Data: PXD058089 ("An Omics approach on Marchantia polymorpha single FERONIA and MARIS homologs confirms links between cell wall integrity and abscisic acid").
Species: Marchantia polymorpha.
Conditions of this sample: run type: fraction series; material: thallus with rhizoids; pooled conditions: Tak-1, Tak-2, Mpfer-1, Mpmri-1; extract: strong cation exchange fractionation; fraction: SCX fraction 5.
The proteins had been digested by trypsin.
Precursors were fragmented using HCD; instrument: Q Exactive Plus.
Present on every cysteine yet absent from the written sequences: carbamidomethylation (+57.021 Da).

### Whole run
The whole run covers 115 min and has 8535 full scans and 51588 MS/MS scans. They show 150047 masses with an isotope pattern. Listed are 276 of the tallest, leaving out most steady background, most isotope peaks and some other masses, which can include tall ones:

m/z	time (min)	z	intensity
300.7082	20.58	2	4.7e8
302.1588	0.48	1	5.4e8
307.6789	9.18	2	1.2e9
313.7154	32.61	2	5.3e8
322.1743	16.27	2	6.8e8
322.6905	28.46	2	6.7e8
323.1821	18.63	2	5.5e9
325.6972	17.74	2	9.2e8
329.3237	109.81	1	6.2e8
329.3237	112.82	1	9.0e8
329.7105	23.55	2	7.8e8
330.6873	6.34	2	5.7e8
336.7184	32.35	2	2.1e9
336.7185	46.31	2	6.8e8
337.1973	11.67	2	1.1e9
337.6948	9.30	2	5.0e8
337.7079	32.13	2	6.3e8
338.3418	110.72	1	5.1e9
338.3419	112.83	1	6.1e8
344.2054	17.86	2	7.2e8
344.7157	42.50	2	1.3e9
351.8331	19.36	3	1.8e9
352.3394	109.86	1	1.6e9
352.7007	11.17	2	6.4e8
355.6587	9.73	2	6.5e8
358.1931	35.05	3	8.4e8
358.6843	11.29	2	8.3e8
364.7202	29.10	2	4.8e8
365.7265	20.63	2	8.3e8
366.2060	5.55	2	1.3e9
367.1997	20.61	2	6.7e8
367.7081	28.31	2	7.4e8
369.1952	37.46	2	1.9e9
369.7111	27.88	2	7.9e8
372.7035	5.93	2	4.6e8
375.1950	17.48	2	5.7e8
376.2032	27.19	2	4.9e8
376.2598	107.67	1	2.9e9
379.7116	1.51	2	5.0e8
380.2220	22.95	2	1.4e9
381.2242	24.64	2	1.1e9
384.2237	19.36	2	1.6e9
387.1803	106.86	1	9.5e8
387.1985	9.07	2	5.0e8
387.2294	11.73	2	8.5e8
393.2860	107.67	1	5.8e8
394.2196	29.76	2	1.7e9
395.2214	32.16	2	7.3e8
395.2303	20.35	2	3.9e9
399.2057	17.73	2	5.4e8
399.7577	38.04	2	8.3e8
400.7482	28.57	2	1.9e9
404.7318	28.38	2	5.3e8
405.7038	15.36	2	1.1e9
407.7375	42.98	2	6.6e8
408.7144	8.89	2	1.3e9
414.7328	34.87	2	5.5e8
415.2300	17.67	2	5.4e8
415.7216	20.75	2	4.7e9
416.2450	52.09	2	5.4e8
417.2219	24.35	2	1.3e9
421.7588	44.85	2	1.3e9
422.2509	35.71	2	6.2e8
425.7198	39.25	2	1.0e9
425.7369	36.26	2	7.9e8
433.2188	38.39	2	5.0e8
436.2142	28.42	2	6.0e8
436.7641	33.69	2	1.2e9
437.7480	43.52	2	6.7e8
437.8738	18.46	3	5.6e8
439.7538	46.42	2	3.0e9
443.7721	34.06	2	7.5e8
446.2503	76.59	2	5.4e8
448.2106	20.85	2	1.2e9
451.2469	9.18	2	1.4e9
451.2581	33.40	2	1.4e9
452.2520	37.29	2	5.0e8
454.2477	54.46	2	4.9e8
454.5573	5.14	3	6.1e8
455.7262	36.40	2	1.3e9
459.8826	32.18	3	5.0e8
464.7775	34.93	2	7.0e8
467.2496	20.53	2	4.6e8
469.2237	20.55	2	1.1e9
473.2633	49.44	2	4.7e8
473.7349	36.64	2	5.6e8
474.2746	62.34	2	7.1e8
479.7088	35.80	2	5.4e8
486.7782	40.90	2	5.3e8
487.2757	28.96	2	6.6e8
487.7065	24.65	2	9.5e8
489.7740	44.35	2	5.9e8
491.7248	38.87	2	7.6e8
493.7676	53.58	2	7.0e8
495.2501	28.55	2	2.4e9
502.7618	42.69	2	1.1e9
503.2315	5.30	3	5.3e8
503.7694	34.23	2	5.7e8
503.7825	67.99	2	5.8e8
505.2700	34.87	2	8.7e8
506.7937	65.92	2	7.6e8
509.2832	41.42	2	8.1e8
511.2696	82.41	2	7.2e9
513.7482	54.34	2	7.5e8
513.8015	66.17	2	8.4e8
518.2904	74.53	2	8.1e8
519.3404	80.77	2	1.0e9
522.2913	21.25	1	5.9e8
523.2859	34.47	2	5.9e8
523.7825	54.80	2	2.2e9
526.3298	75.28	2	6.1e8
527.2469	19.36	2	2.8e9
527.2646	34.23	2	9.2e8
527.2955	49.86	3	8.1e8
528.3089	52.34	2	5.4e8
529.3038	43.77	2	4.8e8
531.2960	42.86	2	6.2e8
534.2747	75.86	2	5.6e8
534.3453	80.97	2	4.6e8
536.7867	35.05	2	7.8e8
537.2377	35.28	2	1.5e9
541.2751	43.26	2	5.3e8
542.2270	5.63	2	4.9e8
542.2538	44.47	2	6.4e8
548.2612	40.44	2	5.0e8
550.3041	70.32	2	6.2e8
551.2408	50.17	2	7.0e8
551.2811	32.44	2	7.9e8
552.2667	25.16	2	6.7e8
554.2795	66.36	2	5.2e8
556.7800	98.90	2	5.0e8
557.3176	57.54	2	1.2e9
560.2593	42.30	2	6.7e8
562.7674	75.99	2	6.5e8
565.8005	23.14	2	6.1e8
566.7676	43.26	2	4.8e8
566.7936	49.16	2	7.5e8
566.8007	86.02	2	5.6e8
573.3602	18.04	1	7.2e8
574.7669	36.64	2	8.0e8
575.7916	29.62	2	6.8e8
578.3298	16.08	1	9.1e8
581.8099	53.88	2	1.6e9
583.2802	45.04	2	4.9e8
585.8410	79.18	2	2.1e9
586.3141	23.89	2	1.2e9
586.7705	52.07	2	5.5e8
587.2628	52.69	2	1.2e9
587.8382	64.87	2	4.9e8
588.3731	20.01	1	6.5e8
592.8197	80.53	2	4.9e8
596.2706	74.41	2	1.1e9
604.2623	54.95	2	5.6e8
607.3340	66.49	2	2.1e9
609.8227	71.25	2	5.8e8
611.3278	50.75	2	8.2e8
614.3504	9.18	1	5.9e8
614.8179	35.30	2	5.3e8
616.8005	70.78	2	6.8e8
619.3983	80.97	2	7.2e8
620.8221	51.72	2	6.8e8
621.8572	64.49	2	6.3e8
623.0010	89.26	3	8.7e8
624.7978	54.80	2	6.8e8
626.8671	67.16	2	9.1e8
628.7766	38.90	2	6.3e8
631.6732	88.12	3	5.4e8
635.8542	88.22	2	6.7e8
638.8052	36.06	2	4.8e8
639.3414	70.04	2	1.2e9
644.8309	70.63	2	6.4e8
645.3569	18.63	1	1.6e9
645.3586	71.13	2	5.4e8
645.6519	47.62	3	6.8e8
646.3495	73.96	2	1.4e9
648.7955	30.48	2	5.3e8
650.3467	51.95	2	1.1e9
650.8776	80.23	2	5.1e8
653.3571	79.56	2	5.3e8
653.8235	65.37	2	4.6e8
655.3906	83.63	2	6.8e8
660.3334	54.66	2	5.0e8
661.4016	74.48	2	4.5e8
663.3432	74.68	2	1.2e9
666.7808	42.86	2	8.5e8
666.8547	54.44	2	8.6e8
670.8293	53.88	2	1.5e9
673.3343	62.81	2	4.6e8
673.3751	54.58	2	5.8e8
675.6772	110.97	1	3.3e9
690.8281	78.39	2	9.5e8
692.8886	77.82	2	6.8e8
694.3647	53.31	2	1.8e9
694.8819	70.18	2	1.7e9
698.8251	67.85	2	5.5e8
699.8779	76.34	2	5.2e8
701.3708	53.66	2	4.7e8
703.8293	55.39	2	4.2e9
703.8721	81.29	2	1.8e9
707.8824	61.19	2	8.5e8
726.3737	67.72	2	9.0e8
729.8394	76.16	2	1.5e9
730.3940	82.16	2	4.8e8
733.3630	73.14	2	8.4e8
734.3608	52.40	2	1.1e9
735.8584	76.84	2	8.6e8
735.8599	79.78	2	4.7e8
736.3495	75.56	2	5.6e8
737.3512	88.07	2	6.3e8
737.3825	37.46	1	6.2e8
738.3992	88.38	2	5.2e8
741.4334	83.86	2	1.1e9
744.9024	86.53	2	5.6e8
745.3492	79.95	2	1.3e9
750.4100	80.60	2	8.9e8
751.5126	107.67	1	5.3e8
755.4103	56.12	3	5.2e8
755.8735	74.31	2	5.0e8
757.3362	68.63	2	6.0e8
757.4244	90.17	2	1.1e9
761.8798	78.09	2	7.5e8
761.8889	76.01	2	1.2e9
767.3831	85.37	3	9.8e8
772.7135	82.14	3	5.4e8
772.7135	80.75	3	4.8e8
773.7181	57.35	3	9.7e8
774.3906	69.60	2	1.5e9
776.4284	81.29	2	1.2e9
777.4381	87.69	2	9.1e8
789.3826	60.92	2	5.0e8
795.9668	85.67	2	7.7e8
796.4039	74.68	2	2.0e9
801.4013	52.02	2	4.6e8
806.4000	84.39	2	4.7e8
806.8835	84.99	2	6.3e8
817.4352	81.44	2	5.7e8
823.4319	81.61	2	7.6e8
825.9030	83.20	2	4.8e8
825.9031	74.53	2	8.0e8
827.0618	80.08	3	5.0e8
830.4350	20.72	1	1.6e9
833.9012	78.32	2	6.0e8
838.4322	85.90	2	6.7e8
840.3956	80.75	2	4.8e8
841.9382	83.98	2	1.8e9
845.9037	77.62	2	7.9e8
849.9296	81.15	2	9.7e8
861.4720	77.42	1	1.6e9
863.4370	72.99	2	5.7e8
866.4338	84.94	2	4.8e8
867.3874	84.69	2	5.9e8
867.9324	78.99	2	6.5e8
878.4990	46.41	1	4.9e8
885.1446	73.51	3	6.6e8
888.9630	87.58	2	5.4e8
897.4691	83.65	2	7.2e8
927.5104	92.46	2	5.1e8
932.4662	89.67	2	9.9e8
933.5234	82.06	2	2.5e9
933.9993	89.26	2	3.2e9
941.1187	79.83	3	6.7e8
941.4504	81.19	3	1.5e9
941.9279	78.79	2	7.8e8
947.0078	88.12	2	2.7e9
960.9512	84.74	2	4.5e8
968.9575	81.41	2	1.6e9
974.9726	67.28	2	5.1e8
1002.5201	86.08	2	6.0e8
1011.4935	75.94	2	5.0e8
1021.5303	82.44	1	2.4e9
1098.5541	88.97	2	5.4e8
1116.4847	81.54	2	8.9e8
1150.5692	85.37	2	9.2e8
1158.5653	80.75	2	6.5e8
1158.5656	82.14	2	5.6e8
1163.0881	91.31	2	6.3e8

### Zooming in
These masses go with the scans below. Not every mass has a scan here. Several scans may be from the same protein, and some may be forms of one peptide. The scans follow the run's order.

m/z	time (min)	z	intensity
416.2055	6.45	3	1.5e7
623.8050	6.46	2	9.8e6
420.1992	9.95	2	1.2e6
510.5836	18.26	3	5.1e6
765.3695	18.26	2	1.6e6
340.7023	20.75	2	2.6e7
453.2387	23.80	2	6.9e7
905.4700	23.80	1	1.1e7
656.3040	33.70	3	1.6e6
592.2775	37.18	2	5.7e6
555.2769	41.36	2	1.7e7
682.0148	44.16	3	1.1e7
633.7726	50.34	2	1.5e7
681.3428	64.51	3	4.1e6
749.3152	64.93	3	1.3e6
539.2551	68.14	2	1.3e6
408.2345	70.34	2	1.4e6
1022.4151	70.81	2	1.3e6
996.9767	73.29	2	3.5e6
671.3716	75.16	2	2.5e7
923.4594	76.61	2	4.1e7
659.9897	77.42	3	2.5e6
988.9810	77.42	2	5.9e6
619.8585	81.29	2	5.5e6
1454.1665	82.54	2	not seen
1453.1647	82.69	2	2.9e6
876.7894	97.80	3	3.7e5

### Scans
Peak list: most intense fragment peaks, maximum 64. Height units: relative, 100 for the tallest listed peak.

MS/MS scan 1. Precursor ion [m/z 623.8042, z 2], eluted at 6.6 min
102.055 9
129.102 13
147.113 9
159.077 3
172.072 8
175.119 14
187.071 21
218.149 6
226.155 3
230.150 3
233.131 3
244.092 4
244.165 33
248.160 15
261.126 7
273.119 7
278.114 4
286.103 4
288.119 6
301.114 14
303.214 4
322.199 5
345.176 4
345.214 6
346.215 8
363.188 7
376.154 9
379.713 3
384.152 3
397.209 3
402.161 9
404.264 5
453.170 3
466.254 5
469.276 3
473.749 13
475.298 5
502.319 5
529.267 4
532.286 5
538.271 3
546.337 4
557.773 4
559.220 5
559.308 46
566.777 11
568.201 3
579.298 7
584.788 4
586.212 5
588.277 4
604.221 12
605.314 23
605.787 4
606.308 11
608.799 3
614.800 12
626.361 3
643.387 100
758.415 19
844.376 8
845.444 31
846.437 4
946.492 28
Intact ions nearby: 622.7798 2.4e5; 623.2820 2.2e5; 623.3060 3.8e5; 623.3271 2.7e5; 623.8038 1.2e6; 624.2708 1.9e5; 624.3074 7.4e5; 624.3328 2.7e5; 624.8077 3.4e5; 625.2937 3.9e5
ID: GGGETSDPAATKR
Reliability: 99%
From: Uncharacterized protein (Mp_1g02450, A0AAF6AKQ7)
Assigned peaks: 102.055 = imm(E), 159.077 = internal GE-CO, 172.072 = b3, 175.119 = y1, 187.071 = internal GE, 230.150 = internal TK, 244.092 = internal GGE, 273.119 = a4, 288.119 = internal GET, 301.114 = b4, 303.214 = y2, 322.199 = y6(2+), 379.713 = y7(2+), 384.152 = b5-H2O, 402.161 = b5, 404.264 = y3, 469.276 = internal PAATK, 473.749 = y9(2+), 475.298 = y4, 529.267 = y10-H2O(2+), 538.271 = y10(2+), 546.337 = y5, 557.773 = y11-H2O(2+), 566.777 = y11(2+), 586.212 = b7-H2O, 604.221 = b7, 614.800 = parent-H2O(2+), 626.361 = y6-NH3, 643.387 = y6, 758.415 = y7, 845.444 = y8, 946.492 = y9

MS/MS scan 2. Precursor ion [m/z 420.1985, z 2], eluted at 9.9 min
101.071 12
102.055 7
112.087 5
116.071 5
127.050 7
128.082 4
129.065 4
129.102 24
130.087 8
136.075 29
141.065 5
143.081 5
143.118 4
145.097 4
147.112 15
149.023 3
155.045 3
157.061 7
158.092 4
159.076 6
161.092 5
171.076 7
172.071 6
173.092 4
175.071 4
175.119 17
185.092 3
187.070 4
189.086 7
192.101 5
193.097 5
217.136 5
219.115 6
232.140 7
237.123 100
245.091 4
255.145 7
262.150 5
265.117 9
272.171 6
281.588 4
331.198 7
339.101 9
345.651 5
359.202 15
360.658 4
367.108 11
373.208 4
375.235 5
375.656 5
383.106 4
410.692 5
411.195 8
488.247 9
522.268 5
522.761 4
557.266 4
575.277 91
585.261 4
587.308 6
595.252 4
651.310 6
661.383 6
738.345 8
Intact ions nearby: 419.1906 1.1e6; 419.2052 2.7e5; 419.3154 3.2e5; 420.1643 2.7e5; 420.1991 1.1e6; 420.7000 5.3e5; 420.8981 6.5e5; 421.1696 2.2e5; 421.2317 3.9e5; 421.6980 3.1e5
ID: TYSESPR
Reliability: 99%
From: Uncharacterized protein (AXG93_2912s1330, A0A176WHQ1)
Assigned peaks: 102.055 = imm(E), 112.087 = imm(R-NH3), 136.075 = imm(Y), 158.092 = y1-NH3, 175.119 = y1, 185.092 = internal SP, 237.123 = a2, 255.145 = y2-NH3, 265.117 = b2, 272.171 = y2, 359.202 = y3, 411.195 = parent-H2O(2+), 488.247 = y4, 557.266 = y5-H2O, 575.277 = y5, 738.345 = y6

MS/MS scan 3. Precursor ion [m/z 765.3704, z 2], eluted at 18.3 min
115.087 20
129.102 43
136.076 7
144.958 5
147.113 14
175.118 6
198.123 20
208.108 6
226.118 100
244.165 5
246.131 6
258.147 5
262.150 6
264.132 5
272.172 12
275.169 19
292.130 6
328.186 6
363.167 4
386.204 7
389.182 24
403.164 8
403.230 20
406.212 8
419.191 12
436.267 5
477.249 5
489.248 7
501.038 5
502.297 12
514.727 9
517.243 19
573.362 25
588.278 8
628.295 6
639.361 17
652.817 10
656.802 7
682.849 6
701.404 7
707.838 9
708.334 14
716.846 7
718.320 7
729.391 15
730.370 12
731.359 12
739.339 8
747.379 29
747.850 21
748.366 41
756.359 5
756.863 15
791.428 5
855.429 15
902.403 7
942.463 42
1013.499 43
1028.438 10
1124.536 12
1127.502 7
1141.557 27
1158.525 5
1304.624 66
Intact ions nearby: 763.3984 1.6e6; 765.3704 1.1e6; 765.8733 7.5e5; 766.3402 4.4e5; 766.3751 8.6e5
ID: PQYQASSEHVQGAK
Reliability: 99%
From: Uncharacterized protein (AXG93_2675s1240, A0A176VP48)
Assigned peaks: 129.102 = y1-H2O, 136.076 = imm(Y), 147.113 = y1, 198.123 = a2, 208.108 = b2-H2O, 226.118 = b2, 258.147 = y3-NH3, 264.132 = internal QY-CO, 275.169 = y3, 292.130 = internal QY, 363.167 = internal YQA, 386.204 = y4-NH3, 389.182 = b3, 403.230 = y4, 489.248 = a4, 502.297 = y5, 514.727 = b9(2+), 517.243 = b4, 588.278 = b5, 628.295 = b11(2+), 639.361 = y6, 652.817 = y12(2+), 656.802 = b12(2+), 707.838 = y13-H2O(2+), 708.334 = y13-NH3(2+), 716.846 = y13(2+), 756.359 = parent-H2O(2+), 756.863 = parent-NH3(2+), 855.429 = y8, 942.463 = y9, 1013.499 = y10, 1028.438 = b9, 1124.536 = y11-NH3, 1127.502 = b10, 1141.557 = y11, 1304.624 = y12

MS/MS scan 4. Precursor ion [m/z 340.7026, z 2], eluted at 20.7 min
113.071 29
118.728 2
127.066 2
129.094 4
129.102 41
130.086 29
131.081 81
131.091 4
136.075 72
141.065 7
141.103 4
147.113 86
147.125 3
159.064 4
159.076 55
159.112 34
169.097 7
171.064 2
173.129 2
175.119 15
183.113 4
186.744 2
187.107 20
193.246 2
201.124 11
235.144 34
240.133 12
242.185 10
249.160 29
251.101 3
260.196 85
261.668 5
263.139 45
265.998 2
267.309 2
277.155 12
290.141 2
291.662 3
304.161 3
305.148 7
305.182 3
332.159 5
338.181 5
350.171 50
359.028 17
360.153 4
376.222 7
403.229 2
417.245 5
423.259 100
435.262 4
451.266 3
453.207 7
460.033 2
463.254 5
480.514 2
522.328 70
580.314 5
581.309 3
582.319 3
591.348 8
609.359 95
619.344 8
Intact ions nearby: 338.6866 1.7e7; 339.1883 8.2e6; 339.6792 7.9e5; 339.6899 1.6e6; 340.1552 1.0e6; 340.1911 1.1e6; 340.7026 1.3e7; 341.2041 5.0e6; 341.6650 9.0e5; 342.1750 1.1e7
ID: unknown

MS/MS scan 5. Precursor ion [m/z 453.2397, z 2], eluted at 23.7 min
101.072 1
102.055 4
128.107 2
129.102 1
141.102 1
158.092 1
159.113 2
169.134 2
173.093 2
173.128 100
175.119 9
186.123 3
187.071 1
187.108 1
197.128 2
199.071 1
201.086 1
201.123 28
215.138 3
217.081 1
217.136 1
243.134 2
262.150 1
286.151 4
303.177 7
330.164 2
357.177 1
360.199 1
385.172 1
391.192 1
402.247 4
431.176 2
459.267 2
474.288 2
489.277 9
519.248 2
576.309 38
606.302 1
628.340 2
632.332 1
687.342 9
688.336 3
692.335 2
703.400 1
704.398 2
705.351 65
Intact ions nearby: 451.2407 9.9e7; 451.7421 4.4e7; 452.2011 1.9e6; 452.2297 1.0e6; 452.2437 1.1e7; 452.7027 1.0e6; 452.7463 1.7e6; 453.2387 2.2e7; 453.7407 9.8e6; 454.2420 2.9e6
ID: SLESSVQR
Reliability: 99%
From: Uncharacterized protein (AXG93_2675s1240, A0A176VP48)
Assigned peaks: 101.072 = imm(Q), 102.055 = imm(E), 158.092 = y1-NH3, 159.113 = internal SV-CO, 173.128 = a2, 175.119 = y1, 187.108 = internal SV, 199.071 = internal ES-H2O, 201.123 = b2, 215.138 = internal LE-CO, 217.081 = internal ES, 243.134 = internal LE, 286.151 = y2-NH3, 303.177 = y2, 330.164 = b3, 402.247 = y3, 489.277 = y4, 576.309 = y5, 687.342 = y6-H2O, 705.351 = y6

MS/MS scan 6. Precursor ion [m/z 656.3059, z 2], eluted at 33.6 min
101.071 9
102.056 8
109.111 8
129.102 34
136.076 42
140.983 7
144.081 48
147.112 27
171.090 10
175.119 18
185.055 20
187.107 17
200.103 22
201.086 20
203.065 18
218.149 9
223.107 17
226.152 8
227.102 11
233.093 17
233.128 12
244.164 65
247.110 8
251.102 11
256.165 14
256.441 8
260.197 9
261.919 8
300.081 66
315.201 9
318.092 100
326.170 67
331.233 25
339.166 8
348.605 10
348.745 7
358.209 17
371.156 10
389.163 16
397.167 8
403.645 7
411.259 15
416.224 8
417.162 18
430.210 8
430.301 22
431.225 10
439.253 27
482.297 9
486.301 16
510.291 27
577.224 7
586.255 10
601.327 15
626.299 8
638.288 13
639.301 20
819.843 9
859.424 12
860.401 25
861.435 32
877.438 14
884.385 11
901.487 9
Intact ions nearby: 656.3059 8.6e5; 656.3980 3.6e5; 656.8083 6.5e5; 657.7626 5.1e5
ID: unidentified

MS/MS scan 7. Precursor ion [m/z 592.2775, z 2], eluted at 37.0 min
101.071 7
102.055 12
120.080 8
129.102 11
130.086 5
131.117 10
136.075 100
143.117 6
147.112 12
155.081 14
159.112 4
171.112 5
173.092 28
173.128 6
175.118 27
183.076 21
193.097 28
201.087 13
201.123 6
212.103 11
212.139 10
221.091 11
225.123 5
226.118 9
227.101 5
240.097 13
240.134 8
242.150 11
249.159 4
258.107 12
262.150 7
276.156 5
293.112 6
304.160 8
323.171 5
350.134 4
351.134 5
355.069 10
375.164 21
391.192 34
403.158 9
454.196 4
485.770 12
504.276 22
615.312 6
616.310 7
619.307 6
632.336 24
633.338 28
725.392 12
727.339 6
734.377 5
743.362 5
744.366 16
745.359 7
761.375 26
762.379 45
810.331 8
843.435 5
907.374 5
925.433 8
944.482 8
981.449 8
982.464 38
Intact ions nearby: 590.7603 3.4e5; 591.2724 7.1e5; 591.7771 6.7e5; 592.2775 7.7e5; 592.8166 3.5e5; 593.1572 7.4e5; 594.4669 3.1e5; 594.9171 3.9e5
ID: EAGYEQLSER with an M+2 precursor
Reliability: 99%
From: Aspartyl aminopeptidase (AXG93_1712s1670, A0A176VZ18)
Assigned peaks: 101.071 = imm(Q), 102.055 = a1, 136.075 = imm(Y), 173.092 = a2, 173.128 = internal LS-CO, 175.118 = y1, 183.076 = b2-H2O, 193.097 = internal GY-CO, 201.087 = b2, 201.123 = internal LS, 221.091 = internal GY, 240.097 = b3-H2O, 242.150 = internal QL, 258.107 = b3, 293.112 = internal YE, 304.160 = y2, 350.134 = internal GYE, 391.192 = y3, 403.158 = b4-H2O, 504.276 = y4, 615.312 = y5-NH3, 616.310 = y5-NH3 isotope, 632.336 = y5, 633.338 = y5 isotope, 743.362 = y6-H2O, 744.366 = y6-H2O isotope, 761.375 = y6, 762.379 = y6 isotope, 981.449 = y8

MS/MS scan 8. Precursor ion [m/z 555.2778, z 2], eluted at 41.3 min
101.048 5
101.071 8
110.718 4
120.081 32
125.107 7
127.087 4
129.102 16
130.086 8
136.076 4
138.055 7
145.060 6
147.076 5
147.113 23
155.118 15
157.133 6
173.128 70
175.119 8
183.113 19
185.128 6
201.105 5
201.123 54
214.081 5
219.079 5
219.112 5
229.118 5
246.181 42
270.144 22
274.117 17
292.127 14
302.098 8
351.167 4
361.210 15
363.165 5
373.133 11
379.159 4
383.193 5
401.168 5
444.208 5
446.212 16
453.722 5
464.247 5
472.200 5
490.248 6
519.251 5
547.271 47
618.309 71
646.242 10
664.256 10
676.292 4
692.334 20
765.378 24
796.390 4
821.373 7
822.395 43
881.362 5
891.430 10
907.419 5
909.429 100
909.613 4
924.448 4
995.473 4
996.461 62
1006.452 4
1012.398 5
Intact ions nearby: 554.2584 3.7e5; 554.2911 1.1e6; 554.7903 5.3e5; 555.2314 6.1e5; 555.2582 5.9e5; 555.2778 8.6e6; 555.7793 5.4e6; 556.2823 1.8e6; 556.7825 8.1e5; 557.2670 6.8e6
ID: LSSGFAGEDVK
Reliability: 99%
From: Uncharacterized protein (Mp_4g23420, A0AAF6BCY9)
Assigned peaks: 120.081 = imm(F), 129.102 = y1-H2O, 130.086 = y1-NH3, 145.060 = internal SG, 147.113 = y1, 173.128 = a2, 183.113 = b2-H2O, 201.123 = b2, 219.112 = internal FA, 246.181 = y2, 270.144 = b3-H2O, 274.117 = internal SGF-H2O, 292.127 = internal SGF, 302.098 = internal GED, 361.210 = y3, 363.165 = internal SGFA, 373.133 = internal AGED, 379.159 = internal SSGF, 383.193 = y7(2+), 401.168 = internal GEDV, 446.212 = y9-H2O(2+), 490.248 = y4, 547.271 = y5, 618.309 = y6, 765.378 = y7, 822.395 = y8, 909.429 = y9, 996.461 = y10

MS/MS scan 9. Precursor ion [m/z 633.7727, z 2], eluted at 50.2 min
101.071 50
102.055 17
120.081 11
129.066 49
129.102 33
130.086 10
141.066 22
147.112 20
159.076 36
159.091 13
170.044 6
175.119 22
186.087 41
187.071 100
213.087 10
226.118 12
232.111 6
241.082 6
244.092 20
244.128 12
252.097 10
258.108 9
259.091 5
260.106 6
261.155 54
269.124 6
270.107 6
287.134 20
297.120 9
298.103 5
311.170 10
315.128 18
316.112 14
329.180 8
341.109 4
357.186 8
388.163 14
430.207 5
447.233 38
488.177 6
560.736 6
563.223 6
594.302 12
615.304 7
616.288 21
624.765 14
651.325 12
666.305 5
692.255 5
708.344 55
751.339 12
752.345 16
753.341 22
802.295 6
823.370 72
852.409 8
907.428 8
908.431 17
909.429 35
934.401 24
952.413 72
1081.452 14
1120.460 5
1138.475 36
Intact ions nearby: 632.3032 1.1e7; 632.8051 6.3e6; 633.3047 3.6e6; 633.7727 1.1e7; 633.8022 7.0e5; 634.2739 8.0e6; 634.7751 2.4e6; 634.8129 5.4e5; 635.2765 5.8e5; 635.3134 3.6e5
ID: GAGEEDGGFWNK
Reliability: 99%
From: Thioredoxin reductase (Mp_7g14450, A0AAF6BZJ2)
Assigned peaks: 101.071 = a2, 102.055 = imm(E), 120.081 = imm(F), 129.066 = b2, 129.102 = y1-H2O, 130.086 = y1-NH3, 147.112 = y1, 159.076 = internal GE-CO, 159.091 = imm(W), 186.087 = b3, 187.071 = internal GE, 241.082 = internal EE-H2O, 244.128 = y2-NH3, 258.108 = internal AGE, 259.091 = internal EE, 261.155 = y2, 287.134 = a4, 297.120 = b4-H2O, 298.103 = internal GEE-H2O, 315.128 = b4, 316.112 = internal GEE, 430.207 = y3-NH3, 447.233 = y3, 560.736 = y10-H2O(2+), 594.302 = y4, 624.765 = parent-H2O(2+), 651.325 = y5, 708.344 = y6, 802.295 = b9-H2O, 823.370 = y7, 934.401 = y8-H2O, 952.413 = y8, 1081.452 = y9, 1120.460 = y10-H2O, 1138.475 = y10

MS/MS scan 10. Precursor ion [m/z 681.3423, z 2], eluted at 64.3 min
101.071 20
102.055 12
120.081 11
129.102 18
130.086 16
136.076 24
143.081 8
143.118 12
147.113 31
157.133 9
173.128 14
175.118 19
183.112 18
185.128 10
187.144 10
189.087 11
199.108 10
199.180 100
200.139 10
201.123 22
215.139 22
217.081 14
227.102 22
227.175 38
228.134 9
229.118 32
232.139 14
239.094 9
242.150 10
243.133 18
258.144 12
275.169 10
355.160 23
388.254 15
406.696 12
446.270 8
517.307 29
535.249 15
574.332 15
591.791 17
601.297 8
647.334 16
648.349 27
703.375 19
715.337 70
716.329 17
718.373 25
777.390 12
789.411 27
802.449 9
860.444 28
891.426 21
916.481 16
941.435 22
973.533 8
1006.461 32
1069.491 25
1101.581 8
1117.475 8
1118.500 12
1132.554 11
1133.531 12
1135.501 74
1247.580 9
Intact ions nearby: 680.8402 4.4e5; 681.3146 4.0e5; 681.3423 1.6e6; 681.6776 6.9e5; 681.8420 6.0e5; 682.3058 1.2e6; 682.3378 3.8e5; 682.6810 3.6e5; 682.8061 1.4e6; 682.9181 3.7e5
ID: LIEDNEMATLGR
Reliability: 99%
From: Uncharacterized protein (AXG93_793s1120, A0A176W2H4)
Assigned peaks: 102.055 = imm(E), 175.118 = y1, 199.180 = a2, 227.175 = b2, 232.139 = y2, 446.270 = y4, 517.307 = y5, 648.349 = y6, 777.390 = y7, 891.426 = y8, 1006.461 = y9, 1135.501 = y10
Probable second peptide in the scan: DRVETNPEQLAAATAQAEK [z=3] - 147.113 = y1, 601.297 = b5, 647.334 = y6, 715.337 = b6, 718.373 = y7, 789.411 = y8, 860.444 = y9, 941.435 = b8, 973.533 = y10, 1069.491 = b9, 1101.581 = y11

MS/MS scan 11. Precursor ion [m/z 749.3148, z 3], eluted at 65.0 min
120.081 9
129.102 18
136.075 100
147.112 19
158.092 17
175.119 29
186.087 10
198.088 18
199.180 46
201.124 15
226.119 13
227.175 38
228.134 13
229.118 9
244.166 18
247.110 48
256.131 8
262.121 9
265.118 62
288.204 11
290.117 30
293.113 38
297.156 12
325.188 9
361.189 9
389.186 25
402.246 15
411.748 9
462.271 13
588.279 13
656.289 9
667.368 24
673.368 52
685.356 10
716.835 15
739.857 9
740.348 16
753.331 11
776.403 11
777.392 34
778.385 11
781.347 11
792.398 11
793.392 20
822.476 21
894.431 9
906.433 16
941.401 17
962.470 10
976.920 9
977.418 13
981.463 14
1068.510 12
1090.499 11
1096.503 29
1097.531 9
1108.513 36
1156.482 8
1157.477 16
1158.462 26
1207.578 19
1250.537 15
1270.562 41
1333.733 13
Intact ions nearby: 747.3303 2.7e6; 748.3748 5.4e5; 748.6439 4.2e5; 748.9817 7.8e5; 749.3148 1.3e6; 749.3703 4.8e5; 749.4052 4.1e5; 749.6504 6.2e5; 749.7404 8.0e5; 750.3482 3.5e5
ID: YEAGN(deam)GFYAIGCHTDSPCPK with an M+1 precursor
Reliability: 80%
From: Aspartyl aminopeptidase (AXG93_1712s1670, A0A176VZ18), if the peptide is right
Assigned peaks: 120.081 = imm(F), 129.102 = y1-H2O, 136.075 = imm(Y), 147.112 = y1, 244.166 = y2, 265.118 = a2, 293.113 = b2, 588.279 = y5, 753.331 = y13(2+), 941.401 = y8, 976.920 = y18(2+), 977.418 = y18(2+) isotope, 1158.462 = y10

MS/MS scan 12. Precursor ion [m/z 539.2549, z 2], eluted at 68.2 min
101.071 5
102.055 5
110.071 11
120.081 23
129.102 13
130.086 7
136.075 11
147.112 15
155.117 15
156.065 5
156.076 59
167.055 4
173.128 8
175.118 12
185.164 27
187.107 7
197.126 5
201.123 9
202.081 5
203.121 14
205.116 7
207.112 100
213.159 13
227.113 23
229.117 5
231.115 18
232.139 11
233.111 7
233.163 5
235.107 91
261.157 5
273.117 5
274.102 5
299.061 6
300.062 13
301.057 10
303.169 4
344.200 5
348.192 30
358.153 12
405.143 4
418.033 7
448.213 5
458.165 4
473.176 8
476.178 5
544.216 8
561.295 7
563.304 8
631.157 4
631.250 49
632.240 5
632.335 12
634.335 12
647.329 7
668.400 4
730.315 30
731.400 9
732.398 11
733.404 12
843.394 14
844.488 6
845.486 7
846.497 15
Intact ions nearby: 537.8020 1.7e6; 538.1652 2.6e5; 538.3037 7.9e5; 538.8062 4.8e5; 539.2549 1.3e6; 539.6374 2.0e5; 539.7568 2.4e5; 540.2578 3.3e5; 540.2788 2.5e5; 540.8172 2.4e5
ID: SFLVSADMAH
Reliability: 99%
From: Aspartyl aminopeptidase (AXG93_1712s1670, A0A176VZ18)
Assigned peaks: 110.071 = imm(H), 120.081 = imm(F), 156.076 = y1, 185.164 = internal LV-CO, 187.107 = internal VS, 207.112 = a2, 213.159 = internal LV, 227.113 = y2, 233.163 = internal FL-CO, 235.107 = b2, 261.157 = internal FL, 274.102 = internal SAD, 348.192 = b3, 358.153 = y3, 405.143 = internal SADM, 473.176 = y4, 544.216 = y5, 631.250 = y6, 730.315 = y7, 843.394 = y8

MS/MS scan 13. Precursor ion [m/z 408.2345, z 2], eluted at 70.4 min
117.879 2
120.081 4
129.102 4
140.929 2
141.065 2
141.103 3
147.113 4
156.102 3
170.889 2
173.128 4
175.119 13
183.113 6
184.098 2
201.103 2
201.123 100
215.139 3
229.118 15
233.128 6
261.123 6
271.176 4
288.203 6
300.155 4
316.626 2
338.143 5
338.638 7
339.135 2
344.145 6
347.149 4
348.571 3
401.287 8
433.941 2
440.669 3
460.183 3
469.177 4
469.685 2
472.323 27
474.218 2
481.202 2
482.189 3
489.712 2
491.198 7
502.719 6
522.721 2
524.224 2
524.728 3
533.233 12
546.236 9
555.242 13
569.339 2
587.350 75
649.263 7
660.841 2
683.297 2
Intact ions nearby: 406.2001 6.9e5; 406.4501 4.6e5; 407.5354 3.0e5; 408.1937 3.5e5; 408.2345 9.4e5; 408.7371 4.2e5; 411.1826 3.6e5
ID: DLDALIR
Reliability: 98%
From: Uncharacterized protein (AXG93_2912s1330, A0A176WHQ1)
Assigned peaks: 175.119 = y1, 201.123 = a2, 229.118 = b2, 271.176 = y2-NH3, 288.203 = y2, 300.155 = internal LDA, 344.145 = b3, 401.287 = y3, 472.323 = y4, 569.339 = y5-H2O, 587.350 = y5

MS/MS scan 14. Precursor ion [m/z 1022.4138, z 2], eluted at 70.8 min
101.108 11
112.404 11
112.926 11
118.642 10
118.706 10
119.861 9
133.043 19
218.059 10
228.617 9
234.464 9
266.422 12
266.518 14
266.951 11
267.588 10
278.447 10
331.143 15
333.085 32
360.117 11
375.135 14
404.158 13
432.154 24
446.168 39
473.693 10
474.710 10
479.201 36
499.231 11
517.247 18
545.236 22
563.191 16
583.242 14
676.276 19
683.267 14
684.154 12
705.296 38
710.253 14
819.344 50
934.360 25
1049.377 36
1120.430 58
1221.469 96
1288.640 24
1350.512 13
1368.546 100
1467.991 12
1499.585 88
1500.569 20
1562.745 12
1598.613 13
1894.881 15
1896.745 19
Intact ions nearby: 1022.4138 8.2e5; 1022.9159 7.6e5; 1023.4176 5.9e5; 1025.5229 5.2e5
ID: IGCDVMFTADDNPEGSCR
Reliability: 99%
From: CHORD domain-containing protein (AXG93_4548s1210, A0A176W9T2)
Assigned peaks: 133.043 = imm(C(cam)), 218.059 = internal GC, 331.143 = b3, 333.085 = internal GCD, 432.154 = internal GCDV, 446.168 = b4, 479.201 = y4, 545.236 = b5, 676.276 = b6, 705.296 = y6, 819.344 = y7, 934.360 = y8, 1049.377 = y9, 1120.430 = y10, 1221.469 = y11, 1368.546 = y12, 1499.585 = y13

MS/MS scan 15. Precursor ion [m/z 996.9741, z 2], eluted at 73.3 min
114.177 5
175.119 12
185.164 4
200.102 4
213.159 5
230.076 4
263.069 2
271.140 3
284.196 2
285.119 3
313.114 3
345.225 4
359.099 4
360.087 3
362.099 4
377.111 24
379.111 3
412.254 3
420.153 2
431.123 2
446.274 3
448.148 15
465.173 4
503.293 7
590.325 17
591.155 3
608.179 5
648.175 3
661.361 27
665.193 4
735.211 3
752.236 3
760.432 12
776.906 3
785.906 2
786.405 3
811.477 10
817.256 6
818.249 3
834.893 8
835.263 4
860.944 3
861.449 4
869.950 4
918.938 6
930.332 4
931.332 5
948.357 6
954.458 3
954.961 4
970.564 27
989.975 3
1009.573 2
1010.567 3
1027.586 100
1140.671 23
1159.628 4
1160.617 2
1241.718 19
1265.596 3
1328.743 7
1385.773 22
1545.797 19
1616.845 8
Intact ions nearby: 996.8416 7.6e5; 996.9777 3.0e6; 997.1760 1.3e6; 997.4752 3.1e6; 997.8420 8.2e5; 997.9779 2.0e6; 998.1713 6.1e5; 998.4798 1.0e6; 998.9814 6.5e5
ID: NDM(ox)ACGSTIGPIVASGTGIR
Reliability: 99%
From: Aspartyl aminopeptidase (AXG93_1712s1670, A0A176VZ18)
Assigned peaks: 175.119 = y1, 185.164 = internal IV-CO, 213.159 = internal IV, 230.076 = b2, 263.069 = internal DM(ox), 284.196 = internal IVA, 313.114 = b3-CH4SO, 345.225 = y3, 359.099 = b3-H2O, 360.087 = b3-NH3, 377.111 = b3, 379.111 = internal M(ox)AC, 420.153 = a4, 431.123 = b4-NH3, 446.274 = y4, 448.148 = b4, 503.293 = y5, 590.325 = y6, 591.155 = b5-NH3, 608.179 = b5, 648.175 = b6-NH3, 661.361 = y7, 735.211 = b7-NH3, 752.236 = b7, 760.432 = y8, 835.263 = b8-H2O, 948.357 = b9-H2O, 970.564 = y10, 1009.573 = y11-H2O, 1010.567 = y11-NH3, 1027.586 = y11, 1140.671 = y12, 1241.718 = y13, 1328.743 = y14, 1385.773 = y15, 1545.797 = y16, 1616.845 = y17

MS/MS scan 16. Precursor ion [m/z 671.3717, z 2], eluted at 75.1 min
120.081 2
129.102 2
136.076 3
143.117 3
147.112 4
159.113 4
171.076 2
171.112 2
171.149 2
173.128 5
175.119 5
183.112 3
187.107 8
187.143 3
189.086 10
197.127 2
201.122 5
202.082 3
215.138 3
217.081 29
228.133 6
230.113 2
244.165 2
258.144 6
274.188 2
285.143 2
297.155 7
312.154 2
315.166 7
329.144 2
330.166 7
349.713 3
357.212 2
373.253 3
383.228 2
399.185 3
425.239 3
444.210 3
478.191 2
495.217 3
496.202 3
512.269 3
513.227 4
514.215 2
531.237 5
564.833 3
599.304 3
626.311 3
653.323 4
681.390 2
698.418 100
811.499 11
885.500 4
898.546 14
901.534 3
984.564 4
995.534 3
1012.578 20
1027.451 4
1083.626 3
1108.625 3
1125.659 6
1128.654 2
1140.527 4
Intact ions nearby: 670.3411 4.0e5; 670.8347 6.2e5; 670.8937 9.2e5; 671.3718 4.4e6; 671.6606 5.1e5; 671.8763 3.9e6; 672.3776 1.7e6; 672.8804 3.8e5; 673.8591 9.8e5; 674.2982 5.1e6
ID: SELNSIPVEVVR
Reliability: 99%
From: Uncharacterized protein (Mp_4g23420, A0AAF6BCY9)
Assigned peaks: 173.128 = internal SI-CO, 175.119 = y1, 183.112 = internal SI-H2O, 189.086 = a2, 197.127 = internal PV, 201.122 = internal SI, 202.082 = internal NS, 217.081 = b2, 228.133 = internal LN, 274.188 = y2, 297.155 = internal LNS-H2O, 312.154 = b3-H2O, 315.166 = internal LNS, 330.166 = b3, 349.713 = y6(2+), 373.253 = y3, 425.239 = internal PVEV, 444.210 = b4, 513.227 = b5-H2O, 514.215 = b5-NH3, 531.237 = b5, 626.311 = b6-H2O, 681.390 = y6-NH3, 698.418 = y6, 811.499 = y7, 1012.578 = y9, 1108.625 = y10-NH3, 1125.659 = y10

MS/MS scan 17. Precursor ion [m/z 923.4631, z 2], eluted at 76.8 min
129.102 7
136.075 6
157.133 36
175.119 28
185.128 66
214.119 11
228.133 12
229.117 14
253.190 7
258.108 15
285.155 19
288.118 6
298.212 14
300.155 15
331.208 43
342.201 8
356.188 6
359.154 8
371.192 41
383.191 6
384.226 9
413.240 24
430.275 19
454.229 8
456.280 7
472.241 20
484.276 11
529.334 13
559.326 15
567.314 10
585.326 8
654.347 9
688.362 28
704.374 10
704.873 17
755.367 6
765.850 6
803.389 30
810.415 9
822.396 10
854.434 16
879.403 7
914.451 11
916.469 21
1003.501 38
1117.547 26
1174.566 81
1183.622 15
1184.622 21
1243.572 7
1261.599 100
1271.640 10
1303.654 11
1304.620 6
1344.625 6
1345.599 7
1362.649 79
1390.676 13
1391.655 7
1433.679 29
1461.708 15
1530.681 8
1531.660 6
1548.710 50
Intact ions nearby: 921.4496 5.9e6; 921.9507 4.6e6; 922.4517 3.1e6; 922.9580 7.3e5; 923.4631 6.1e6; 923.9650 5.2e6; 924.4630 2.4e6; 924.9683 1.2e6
ID: ALIDATSGNSLDEEVGVR
Reliability: 99%
From: Aspartyl aminopeptidase (AXG93_1712s1670, A0A176VZ18)
Assigned peaks: 157.133 = a2, 175.119 = y1, 185.128 = b2, 229.117 = internal ID, 288.118 = internal DAT, 298.212 = b3, 300.155 = internal IDA, 331.208 = y3, 342.201 = internal LID, 413.240 = b4, 430.275 = y4, 456.280 = a5, 484.276 = b5, 567.314 = b6-H2O, 585.326 = b6, 654.347 = b7-H2O, 688.362 = y6, 765.850 = y15-H2O(2+), 803.389 = y7, 822.396 = y16-H2O(2+), 914.451 = parent-H2O(2+), 916.469 = y8, 1003.501 = y9, 1117.547 = y10, 1174.566 = y11, 1261.599 = y12, 1344.625 = y13-H2O, 1362.649 = y13, 1433.679 = y14, 1548.710 = y15

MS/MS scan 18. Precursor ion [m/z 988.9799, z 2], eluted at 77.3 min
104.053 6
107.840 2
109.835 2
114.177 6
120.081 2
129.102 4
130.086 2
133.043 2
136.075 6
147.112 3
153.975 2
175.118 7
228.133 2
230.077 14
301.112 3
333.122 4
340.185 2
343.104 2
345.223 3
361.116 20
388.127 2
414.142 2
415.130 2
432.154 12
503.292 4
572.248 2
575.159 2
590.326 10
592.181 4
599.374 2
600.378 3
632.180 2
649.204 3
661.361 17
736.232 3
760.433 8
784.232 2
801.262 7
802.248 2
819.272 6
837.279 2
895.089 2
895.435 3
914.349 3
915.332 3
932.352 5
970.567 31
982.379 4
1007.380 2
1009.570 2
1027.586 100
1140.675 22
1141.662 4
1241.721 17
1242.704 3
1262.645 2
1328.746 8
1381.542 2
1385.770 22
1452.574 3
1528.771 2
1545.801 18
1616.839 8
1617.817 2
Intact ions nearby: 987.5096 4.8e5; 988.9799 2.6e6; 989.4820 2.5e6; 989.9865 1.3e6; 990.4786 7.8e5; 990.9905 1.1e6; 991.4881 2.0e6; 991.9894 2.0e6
Relative to scan 15, the neutral mass is about 15.99 Da lighter. The peaks in common include that scan's y10, y11, y12, y13, y14, y15, y16 and y17. Shifted by that mass: scan 15's b3 to 361.116, b4 to 432.154, b5 to 592.181, b7 to 736.232.
ID: NDMACGSTIGPIVASGTGIR
Reliability: 99%
From: Aspartyl aminopeptidase (AXG93_1712s1670, A0A176VZ18)
Assigned peaks: 104.053 = imm(M), 133.043 = imm(C(cam)), 175.118 = y1, 230.077 = b2, 333.122 = a3, 343.104 = b3-H2O, 345.223 = y3, 361.116 = b3, 414.142 = b4-H2O, 415.130 = b4-NH3, 432.154 = b4, 503.292 = y5, 575.159 = b5-NH3, 590.326 = y6, 592.181 = b5, 632.180 = b6-NH3, 649.204 = b6, 661.361 = y7, 736.232 = b7, 760.433 = y8, 819.272 = b8-H2O, 837.279 = b8, 932.352 = b9-H2O, 970.567 = y10, 1007.380 = b10, 1009.570 = y11-H2O, 1027.586 = y11, 1140.675 = y12, 1241.721 = y13, 1328.746 = y14, 1385.770 = y15, 1528.771 = y16-NH3, 1545.801 = y16, 1616.839 = y17

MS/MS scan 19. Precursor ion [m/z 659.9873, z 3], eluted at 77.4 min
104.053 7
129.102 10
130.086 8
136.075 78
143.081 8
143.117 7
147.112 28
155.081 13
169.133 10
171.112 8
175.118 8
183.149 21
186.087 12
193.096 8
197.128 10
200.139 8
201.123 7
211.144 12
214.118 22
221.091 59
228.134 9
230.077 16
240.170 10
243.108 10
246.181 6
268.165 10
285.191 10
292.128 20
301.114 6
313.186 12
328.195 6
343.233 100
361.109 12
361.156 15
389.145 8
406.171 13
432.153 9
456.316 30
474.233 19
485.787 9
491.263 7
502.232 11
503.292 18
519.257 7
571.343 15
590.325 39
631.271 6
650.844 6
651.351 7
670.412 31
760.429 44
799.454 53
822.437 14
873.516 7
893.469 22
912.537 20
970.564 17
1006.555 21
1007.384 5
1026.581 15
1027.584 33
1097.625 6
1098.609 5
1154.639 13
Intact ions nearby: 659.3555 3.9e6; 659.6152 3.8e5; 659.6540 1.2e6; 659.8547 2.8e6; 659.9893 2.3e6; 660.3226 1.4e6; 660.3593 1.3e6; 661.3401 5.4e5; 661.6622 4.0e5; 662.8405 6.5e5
ID: NDMACGSTIGPIVASGTGIR with an M+1 precursor
Reliability: 90%
From: Aspartyl aminopeptidase (AXG93_1712s1670, A0A176VZ18)
Assigned peaks: 104.053 = imm(M), 175.118 = y1, 230.077 = b2, 328.195 = y3-NH3, 432.153 = b4, 485.787 = y10(2+), 503.292 = y5, 590.325 = y6, 760.429 = y8, 873.516 = y9, 970.564 = y10, 1007.384 = b10, 1027.584 = y11

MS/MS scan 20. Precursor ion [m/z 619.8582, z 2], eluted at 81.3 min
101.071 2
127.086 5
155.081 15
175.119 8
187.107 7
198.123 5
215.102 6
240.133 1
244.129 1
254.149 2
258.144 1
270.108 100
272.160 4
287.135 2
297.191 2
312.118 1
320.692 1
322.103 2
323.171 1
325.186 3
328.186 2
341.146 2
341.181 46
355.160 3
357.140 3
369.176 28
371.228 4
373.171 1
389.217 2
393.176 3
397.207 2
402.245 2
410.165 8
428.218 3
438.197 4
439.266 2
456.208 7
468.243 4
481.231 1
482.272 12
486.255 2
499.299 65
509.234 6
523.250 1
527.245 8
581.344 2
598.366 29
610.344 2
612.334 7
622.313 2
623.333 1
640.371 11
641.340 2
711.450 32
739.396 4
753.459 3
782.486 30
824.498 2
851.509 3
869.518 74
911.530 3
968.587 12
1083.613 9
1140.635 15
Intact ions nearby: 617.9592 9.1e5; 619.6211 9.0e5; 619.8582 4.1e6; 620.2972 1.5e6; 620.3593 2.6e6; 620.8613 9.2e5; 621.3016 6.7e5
ID: DVLSAIPPGLTR
Reliability: 80%
From: protein-serine/threonine phosphatase (AXG93_3817s1250, A0A176W298), if the peptide is right
Assigned peaks: 175.119 = y1, 187.107 = a2, 215.102 = b2, 320.692 = y6(2+), 328.186 = b3, 397.207 = b4-H2O, 468.243 = b5-H2O, 486.255 = b5, 640.371 = y6, 753.459 = y7, 824.498 = y8, 911.530 = y9

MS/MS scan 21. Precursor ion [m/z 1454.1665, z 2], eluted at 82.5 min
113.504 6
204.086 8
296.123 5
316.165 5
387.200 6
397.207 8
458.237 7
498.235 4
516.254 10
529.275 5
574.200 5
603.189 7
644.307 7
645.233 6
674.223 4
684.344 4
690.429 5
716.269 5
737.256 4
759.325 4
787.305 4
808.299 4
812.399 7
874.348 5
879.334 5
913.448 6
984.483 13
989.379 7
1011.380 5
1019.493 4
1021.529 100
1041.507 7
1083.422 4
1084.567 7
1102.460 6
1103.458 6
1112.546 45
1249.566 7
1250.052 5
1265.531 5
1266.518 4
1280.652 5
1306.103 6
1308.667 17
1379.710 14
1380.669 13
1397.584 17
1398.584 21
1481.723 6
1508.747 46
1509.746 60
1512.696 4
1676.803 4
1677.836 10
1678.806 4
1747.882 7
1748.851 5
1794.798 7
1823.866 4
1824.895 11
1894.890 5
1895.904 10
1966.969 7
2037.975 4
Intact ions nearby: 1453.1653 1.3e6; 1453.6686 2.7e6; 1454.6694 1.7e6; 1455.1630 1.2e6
ID: FPDRPAQTAGAPVAEPAFAAADDDDLYN with an M+2 precursor
Reliability: 90%
From: Uncharacterized protein (Mp_1g02450, A0AAF6AKQ7)
Assigned peaks: 296.123 = y2, 316.165 = internal PAF, 387.200 = internal PAFA, 397.207 = internal PVAE, 458.237 = internal PAFAA, 516.254 = b4, 529.275 = internal PAFAAA, 684.344 = b6, 737.256 = y6-NH3, 812.399 = b7, 913.448 = b8, 984.483 = b9, 1011.380 = y9, 1041.507 = b10, 1112.546 = b11, 1308.667 = b13, 1379.710 = b14, 1397.584 = y13, 1398.584 = y13 isotope, 1508.747 = b15, 1509.746 = b15 isotope

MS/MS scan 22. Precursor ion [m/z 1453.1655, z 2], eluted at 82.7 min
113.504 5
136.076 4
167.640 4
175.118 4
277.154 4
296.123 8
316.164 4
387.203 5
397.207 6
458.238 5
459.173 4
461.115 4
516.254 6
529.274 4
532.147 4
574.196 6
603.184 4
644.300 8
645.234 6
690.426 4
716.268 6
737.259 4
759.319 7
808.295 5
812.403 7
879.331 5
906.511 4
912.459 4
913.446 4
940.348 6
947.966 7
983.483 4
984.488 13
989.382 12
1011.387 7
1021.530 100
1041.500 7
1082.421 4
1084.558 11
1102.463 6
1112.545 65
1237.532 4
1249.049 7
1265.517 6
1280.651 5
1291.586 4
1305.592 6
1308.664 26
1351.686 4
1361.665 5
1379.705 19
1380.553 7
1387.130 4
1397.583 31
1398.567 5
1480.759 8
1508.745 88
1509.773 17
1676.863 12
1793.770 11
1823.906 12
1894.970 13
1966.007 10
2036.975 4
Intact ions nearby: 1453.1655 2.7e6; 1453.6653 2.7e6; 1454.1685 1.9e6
ID: FPDRPAQTAGAPVAEPAFAAADDDDLYN
Reliability: 99%
From: Uncharacterized protein (Mp_1g02450, A0AAF6AKQ7)
Assigned peaks: 136.076 = imm(Y), 277.154 = internal LY, 296.123 = y2, 316.164 = internal PAF, 387.203 = internal PAFA, 397.207 = internal PVAE, 458.238 = internal PAFAA, 459.173 = internal DDDL, 461.115 = internal DDDD, 516.254 = b4, 529.274 = internal PAFAAA, 737.259 = y6-NH3, 812.403 = b7, 912.459 = b18(2+), 913.446 = b8, 940.348 = y8, 947.966 = b19(2+), 983.483 = b20(2+), 984.488 = b9, 1011.387 = y9, 1041.500 = b10, 1082.421 = y10, 1112.545 = b11, 1249.049 = b25(2+), 1305.592 = b26(2+), 1308.664 = b13, 1379.705 = b14, 1380.553 = y13-NH3, 1387.130 = b27(2+), 1397.583 = y13, 1508.745 = b15, 1676.863 = b17, 1793.770 = y17, 1823.906 = b18, 1894.970 = b19, 1966.007 = b20

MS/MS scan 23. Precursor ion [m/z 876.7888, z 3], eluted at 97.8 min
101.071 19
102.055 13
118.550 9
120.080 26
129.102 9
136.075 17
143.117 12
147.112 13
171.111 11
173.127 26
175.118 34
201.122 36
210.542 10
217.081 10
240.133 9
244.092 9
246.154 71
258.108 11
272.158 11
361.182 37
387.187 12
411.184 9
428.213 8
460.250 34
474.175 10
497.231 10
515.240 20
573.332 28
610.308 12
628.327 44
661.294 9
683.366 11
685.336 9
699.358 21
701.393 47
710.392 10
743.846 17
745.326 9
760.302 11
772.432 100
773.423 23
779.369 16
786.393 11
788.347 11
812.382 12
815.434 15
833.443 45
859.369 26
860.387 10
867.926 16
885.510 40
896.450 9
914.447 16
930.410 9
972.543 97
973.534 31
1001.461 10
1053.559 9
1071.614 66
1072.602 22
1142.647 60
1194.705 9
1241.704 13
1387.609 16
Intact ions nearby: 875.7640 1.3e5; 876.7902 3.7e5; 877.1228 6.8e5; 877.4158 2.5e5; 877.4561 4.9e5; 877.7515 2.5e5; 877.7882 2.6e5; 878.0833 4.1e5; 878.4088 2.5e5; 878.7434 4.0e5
ID: SLADQIASGASEEQVAVSLAQIVDAR
Reliability: 99%
From: Uncharacterized protein (Mp_4g23420, A0AAF6BCY9)
Assigned peaks: 101.071 = imm(Q), 102.055 = imm(E), 143.117 = internal VA-CO, 171.111 = internal VA, 173.127 = a2, 175.118 = y1, 201.122 = b2, 217.081 = internal SE, 244.092 = internal DQ, 246.154 = y2, 258.108 = internal EQ, 272.158 = b3, 361.182 = y3, 387.187 = b4, 428.213 = internal LADQ, 460.250 = y4, 497.231 = b5-H2O, 515.240 = b5, 573.332 = y5, 610.308 = b6-H2O, 628.327 = b6, 699.358 = b7, 701.393 = y6, 772.432 = y7, 786.393 = b8, 885.510 = y8, 896.450 = b10-H2O, 914.447 = b10, 972.543 = y9, 1071.614 = y10, 1142.647 = y11, 1241.704 = y12, 1387.609 = b14

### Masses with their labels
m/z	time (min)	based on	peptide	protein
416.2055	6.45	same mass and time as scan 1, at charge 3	GGGETSDPAATKR	Uncharacterized protein (A0AAF6AKQ7)
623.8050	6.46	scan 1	GGGETSDPAATKR	Uncharacterized protein (A0AAF6AKQ7)
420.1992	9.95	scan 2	TYSESPR	Uncharacterized protein (A0A176WHQ1)
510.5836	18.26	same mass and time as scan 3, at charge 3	PQYQASSEHVQGAK	Uncharacterized protein (A0A176VP48)
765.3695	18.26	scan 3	PQYQASSEHVQGAK	Uncharacterized protein (A0A176VP48)
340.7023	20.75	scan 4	unknown	-
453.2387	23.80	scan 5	SLESSVQR	Uncharacterized protein (A0A176VP48)
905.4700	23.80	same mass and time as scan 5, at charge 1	SLESSVQR	Uncharacterized protein (A0A176VP48)
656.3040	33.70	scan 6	unknown	-
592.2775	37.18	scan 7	EAGYEQLSER with an M+2 precursor	Aspartyl aminopeptidase (A0A176VZ18)
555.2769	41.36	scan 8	LSSGFAGEDVK	Uncharacterized protein (A0AAF6BCY9)
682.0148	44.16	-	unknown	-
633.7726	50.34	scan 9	GAGEEDGGFWNK	Thioredoxin reductase (A0AAF6BZJ2)
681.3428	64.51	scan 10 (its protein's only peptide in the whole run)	LIEDNEMATLGR	Uncharacterized protein (A0A176W2H4) (rests on one peptide)
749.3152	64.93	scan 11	YEAGN(deam)GFYAIGCHTDSPCPK with an M+1 precursor (uncertain)	Aspartyl aminopeptidase (A0A176VZ18), if the peptide is right
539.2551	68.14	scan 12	SFLVSADMAH	Aspartyl aminopeptidase (A0A176VZ18)
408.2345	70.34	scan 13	DLDALIR	Uncharacterized protein (A0A176WHQ1)
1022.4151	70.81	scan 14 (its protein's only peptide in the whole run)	IGCDVMFTADDNPEGSCR	CHORD domain-containing protein (A0A176W9T2) (rests on one peptide)
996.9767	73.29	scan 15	NDM(ox)ACGSTIGPIVASGTGIR	Aspartyl aminopeptidase (A0A176VZ18)
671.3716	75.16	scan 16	SELNSIPVEVVR	Uncharacterized protein (A0AAF6BCY9)
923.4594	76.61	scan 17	ALIDATSGNSLDEEVGVR	Aspartyl aminopeptidase (A0A176VZ18)
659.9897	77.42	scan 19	NDMACGSTIGPIVASGTGIR with an M+1 precursor	Aspartyl aminopeptidase (A0A176VZ18)
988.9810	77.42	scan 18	NDMACGSTIGPIVASGTGIR	Aspartyl aminopeptidase (A0A176VZ18)
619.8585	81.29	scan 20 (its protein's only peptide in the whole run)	DVLSAIPPGLTR (uncertain)	protein-serine/threonine phosphatase (A0A176W298), if the peptide is right (rests on one peptide)
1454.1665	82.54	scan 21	FPDRPAQTAGAPVAEPAFAAADDDDLYN with an M+2 precursor	Uncharacterized protein (A0AAF6AKQ7)
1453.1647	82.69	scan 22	FPDRPAQTAGAPVAEPAFAAADDDDLYN	Uncharacterized protein (A0AAF6AKQ7)
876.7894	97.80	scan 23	SLADQIASGASEEQVAVSLAQIVDAR	Uncharacterized protein (A0AAF6BCY9)

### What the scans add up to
- Scans 1, 21 and 22: 2 peptides of Uncharacterized protein (Mp_1g02450, A0AAF6AKQ7). These scans cover residues 2-14 and 777-804 of its 804 residues.
- Scans 2 and 13: 2 peptides of Uncharacterized protein (AXG93_2912s1330, A0A176WHQ1). These scans cover residues 340-346 and 571-577 of its 1457 residues.
- Scans 3 and 5: 2 peptides of Uncharacterized protein (AXG93_2675s1240, A0A176VP48). These scans cover residues 120-133 and 232-239 of its 317 residues.
- Scans 7, 12, 15, 17, 18 and 19: 4 peptides of Aspartyl aminopeptidase (AXG93_1712s1670, A0A176VZ18). These scans cover residues 173-182, 415-432, 482-491 and 551-570 of its 618 residues. Scan 11 may belong here too.
- Scans 8, 16 and 23: 3 peptides of Uncharacterized protein (Mp_4g23420, A0AAF6BCY9). These scans cover residues 117-153 and 157-168 of its 330 residues.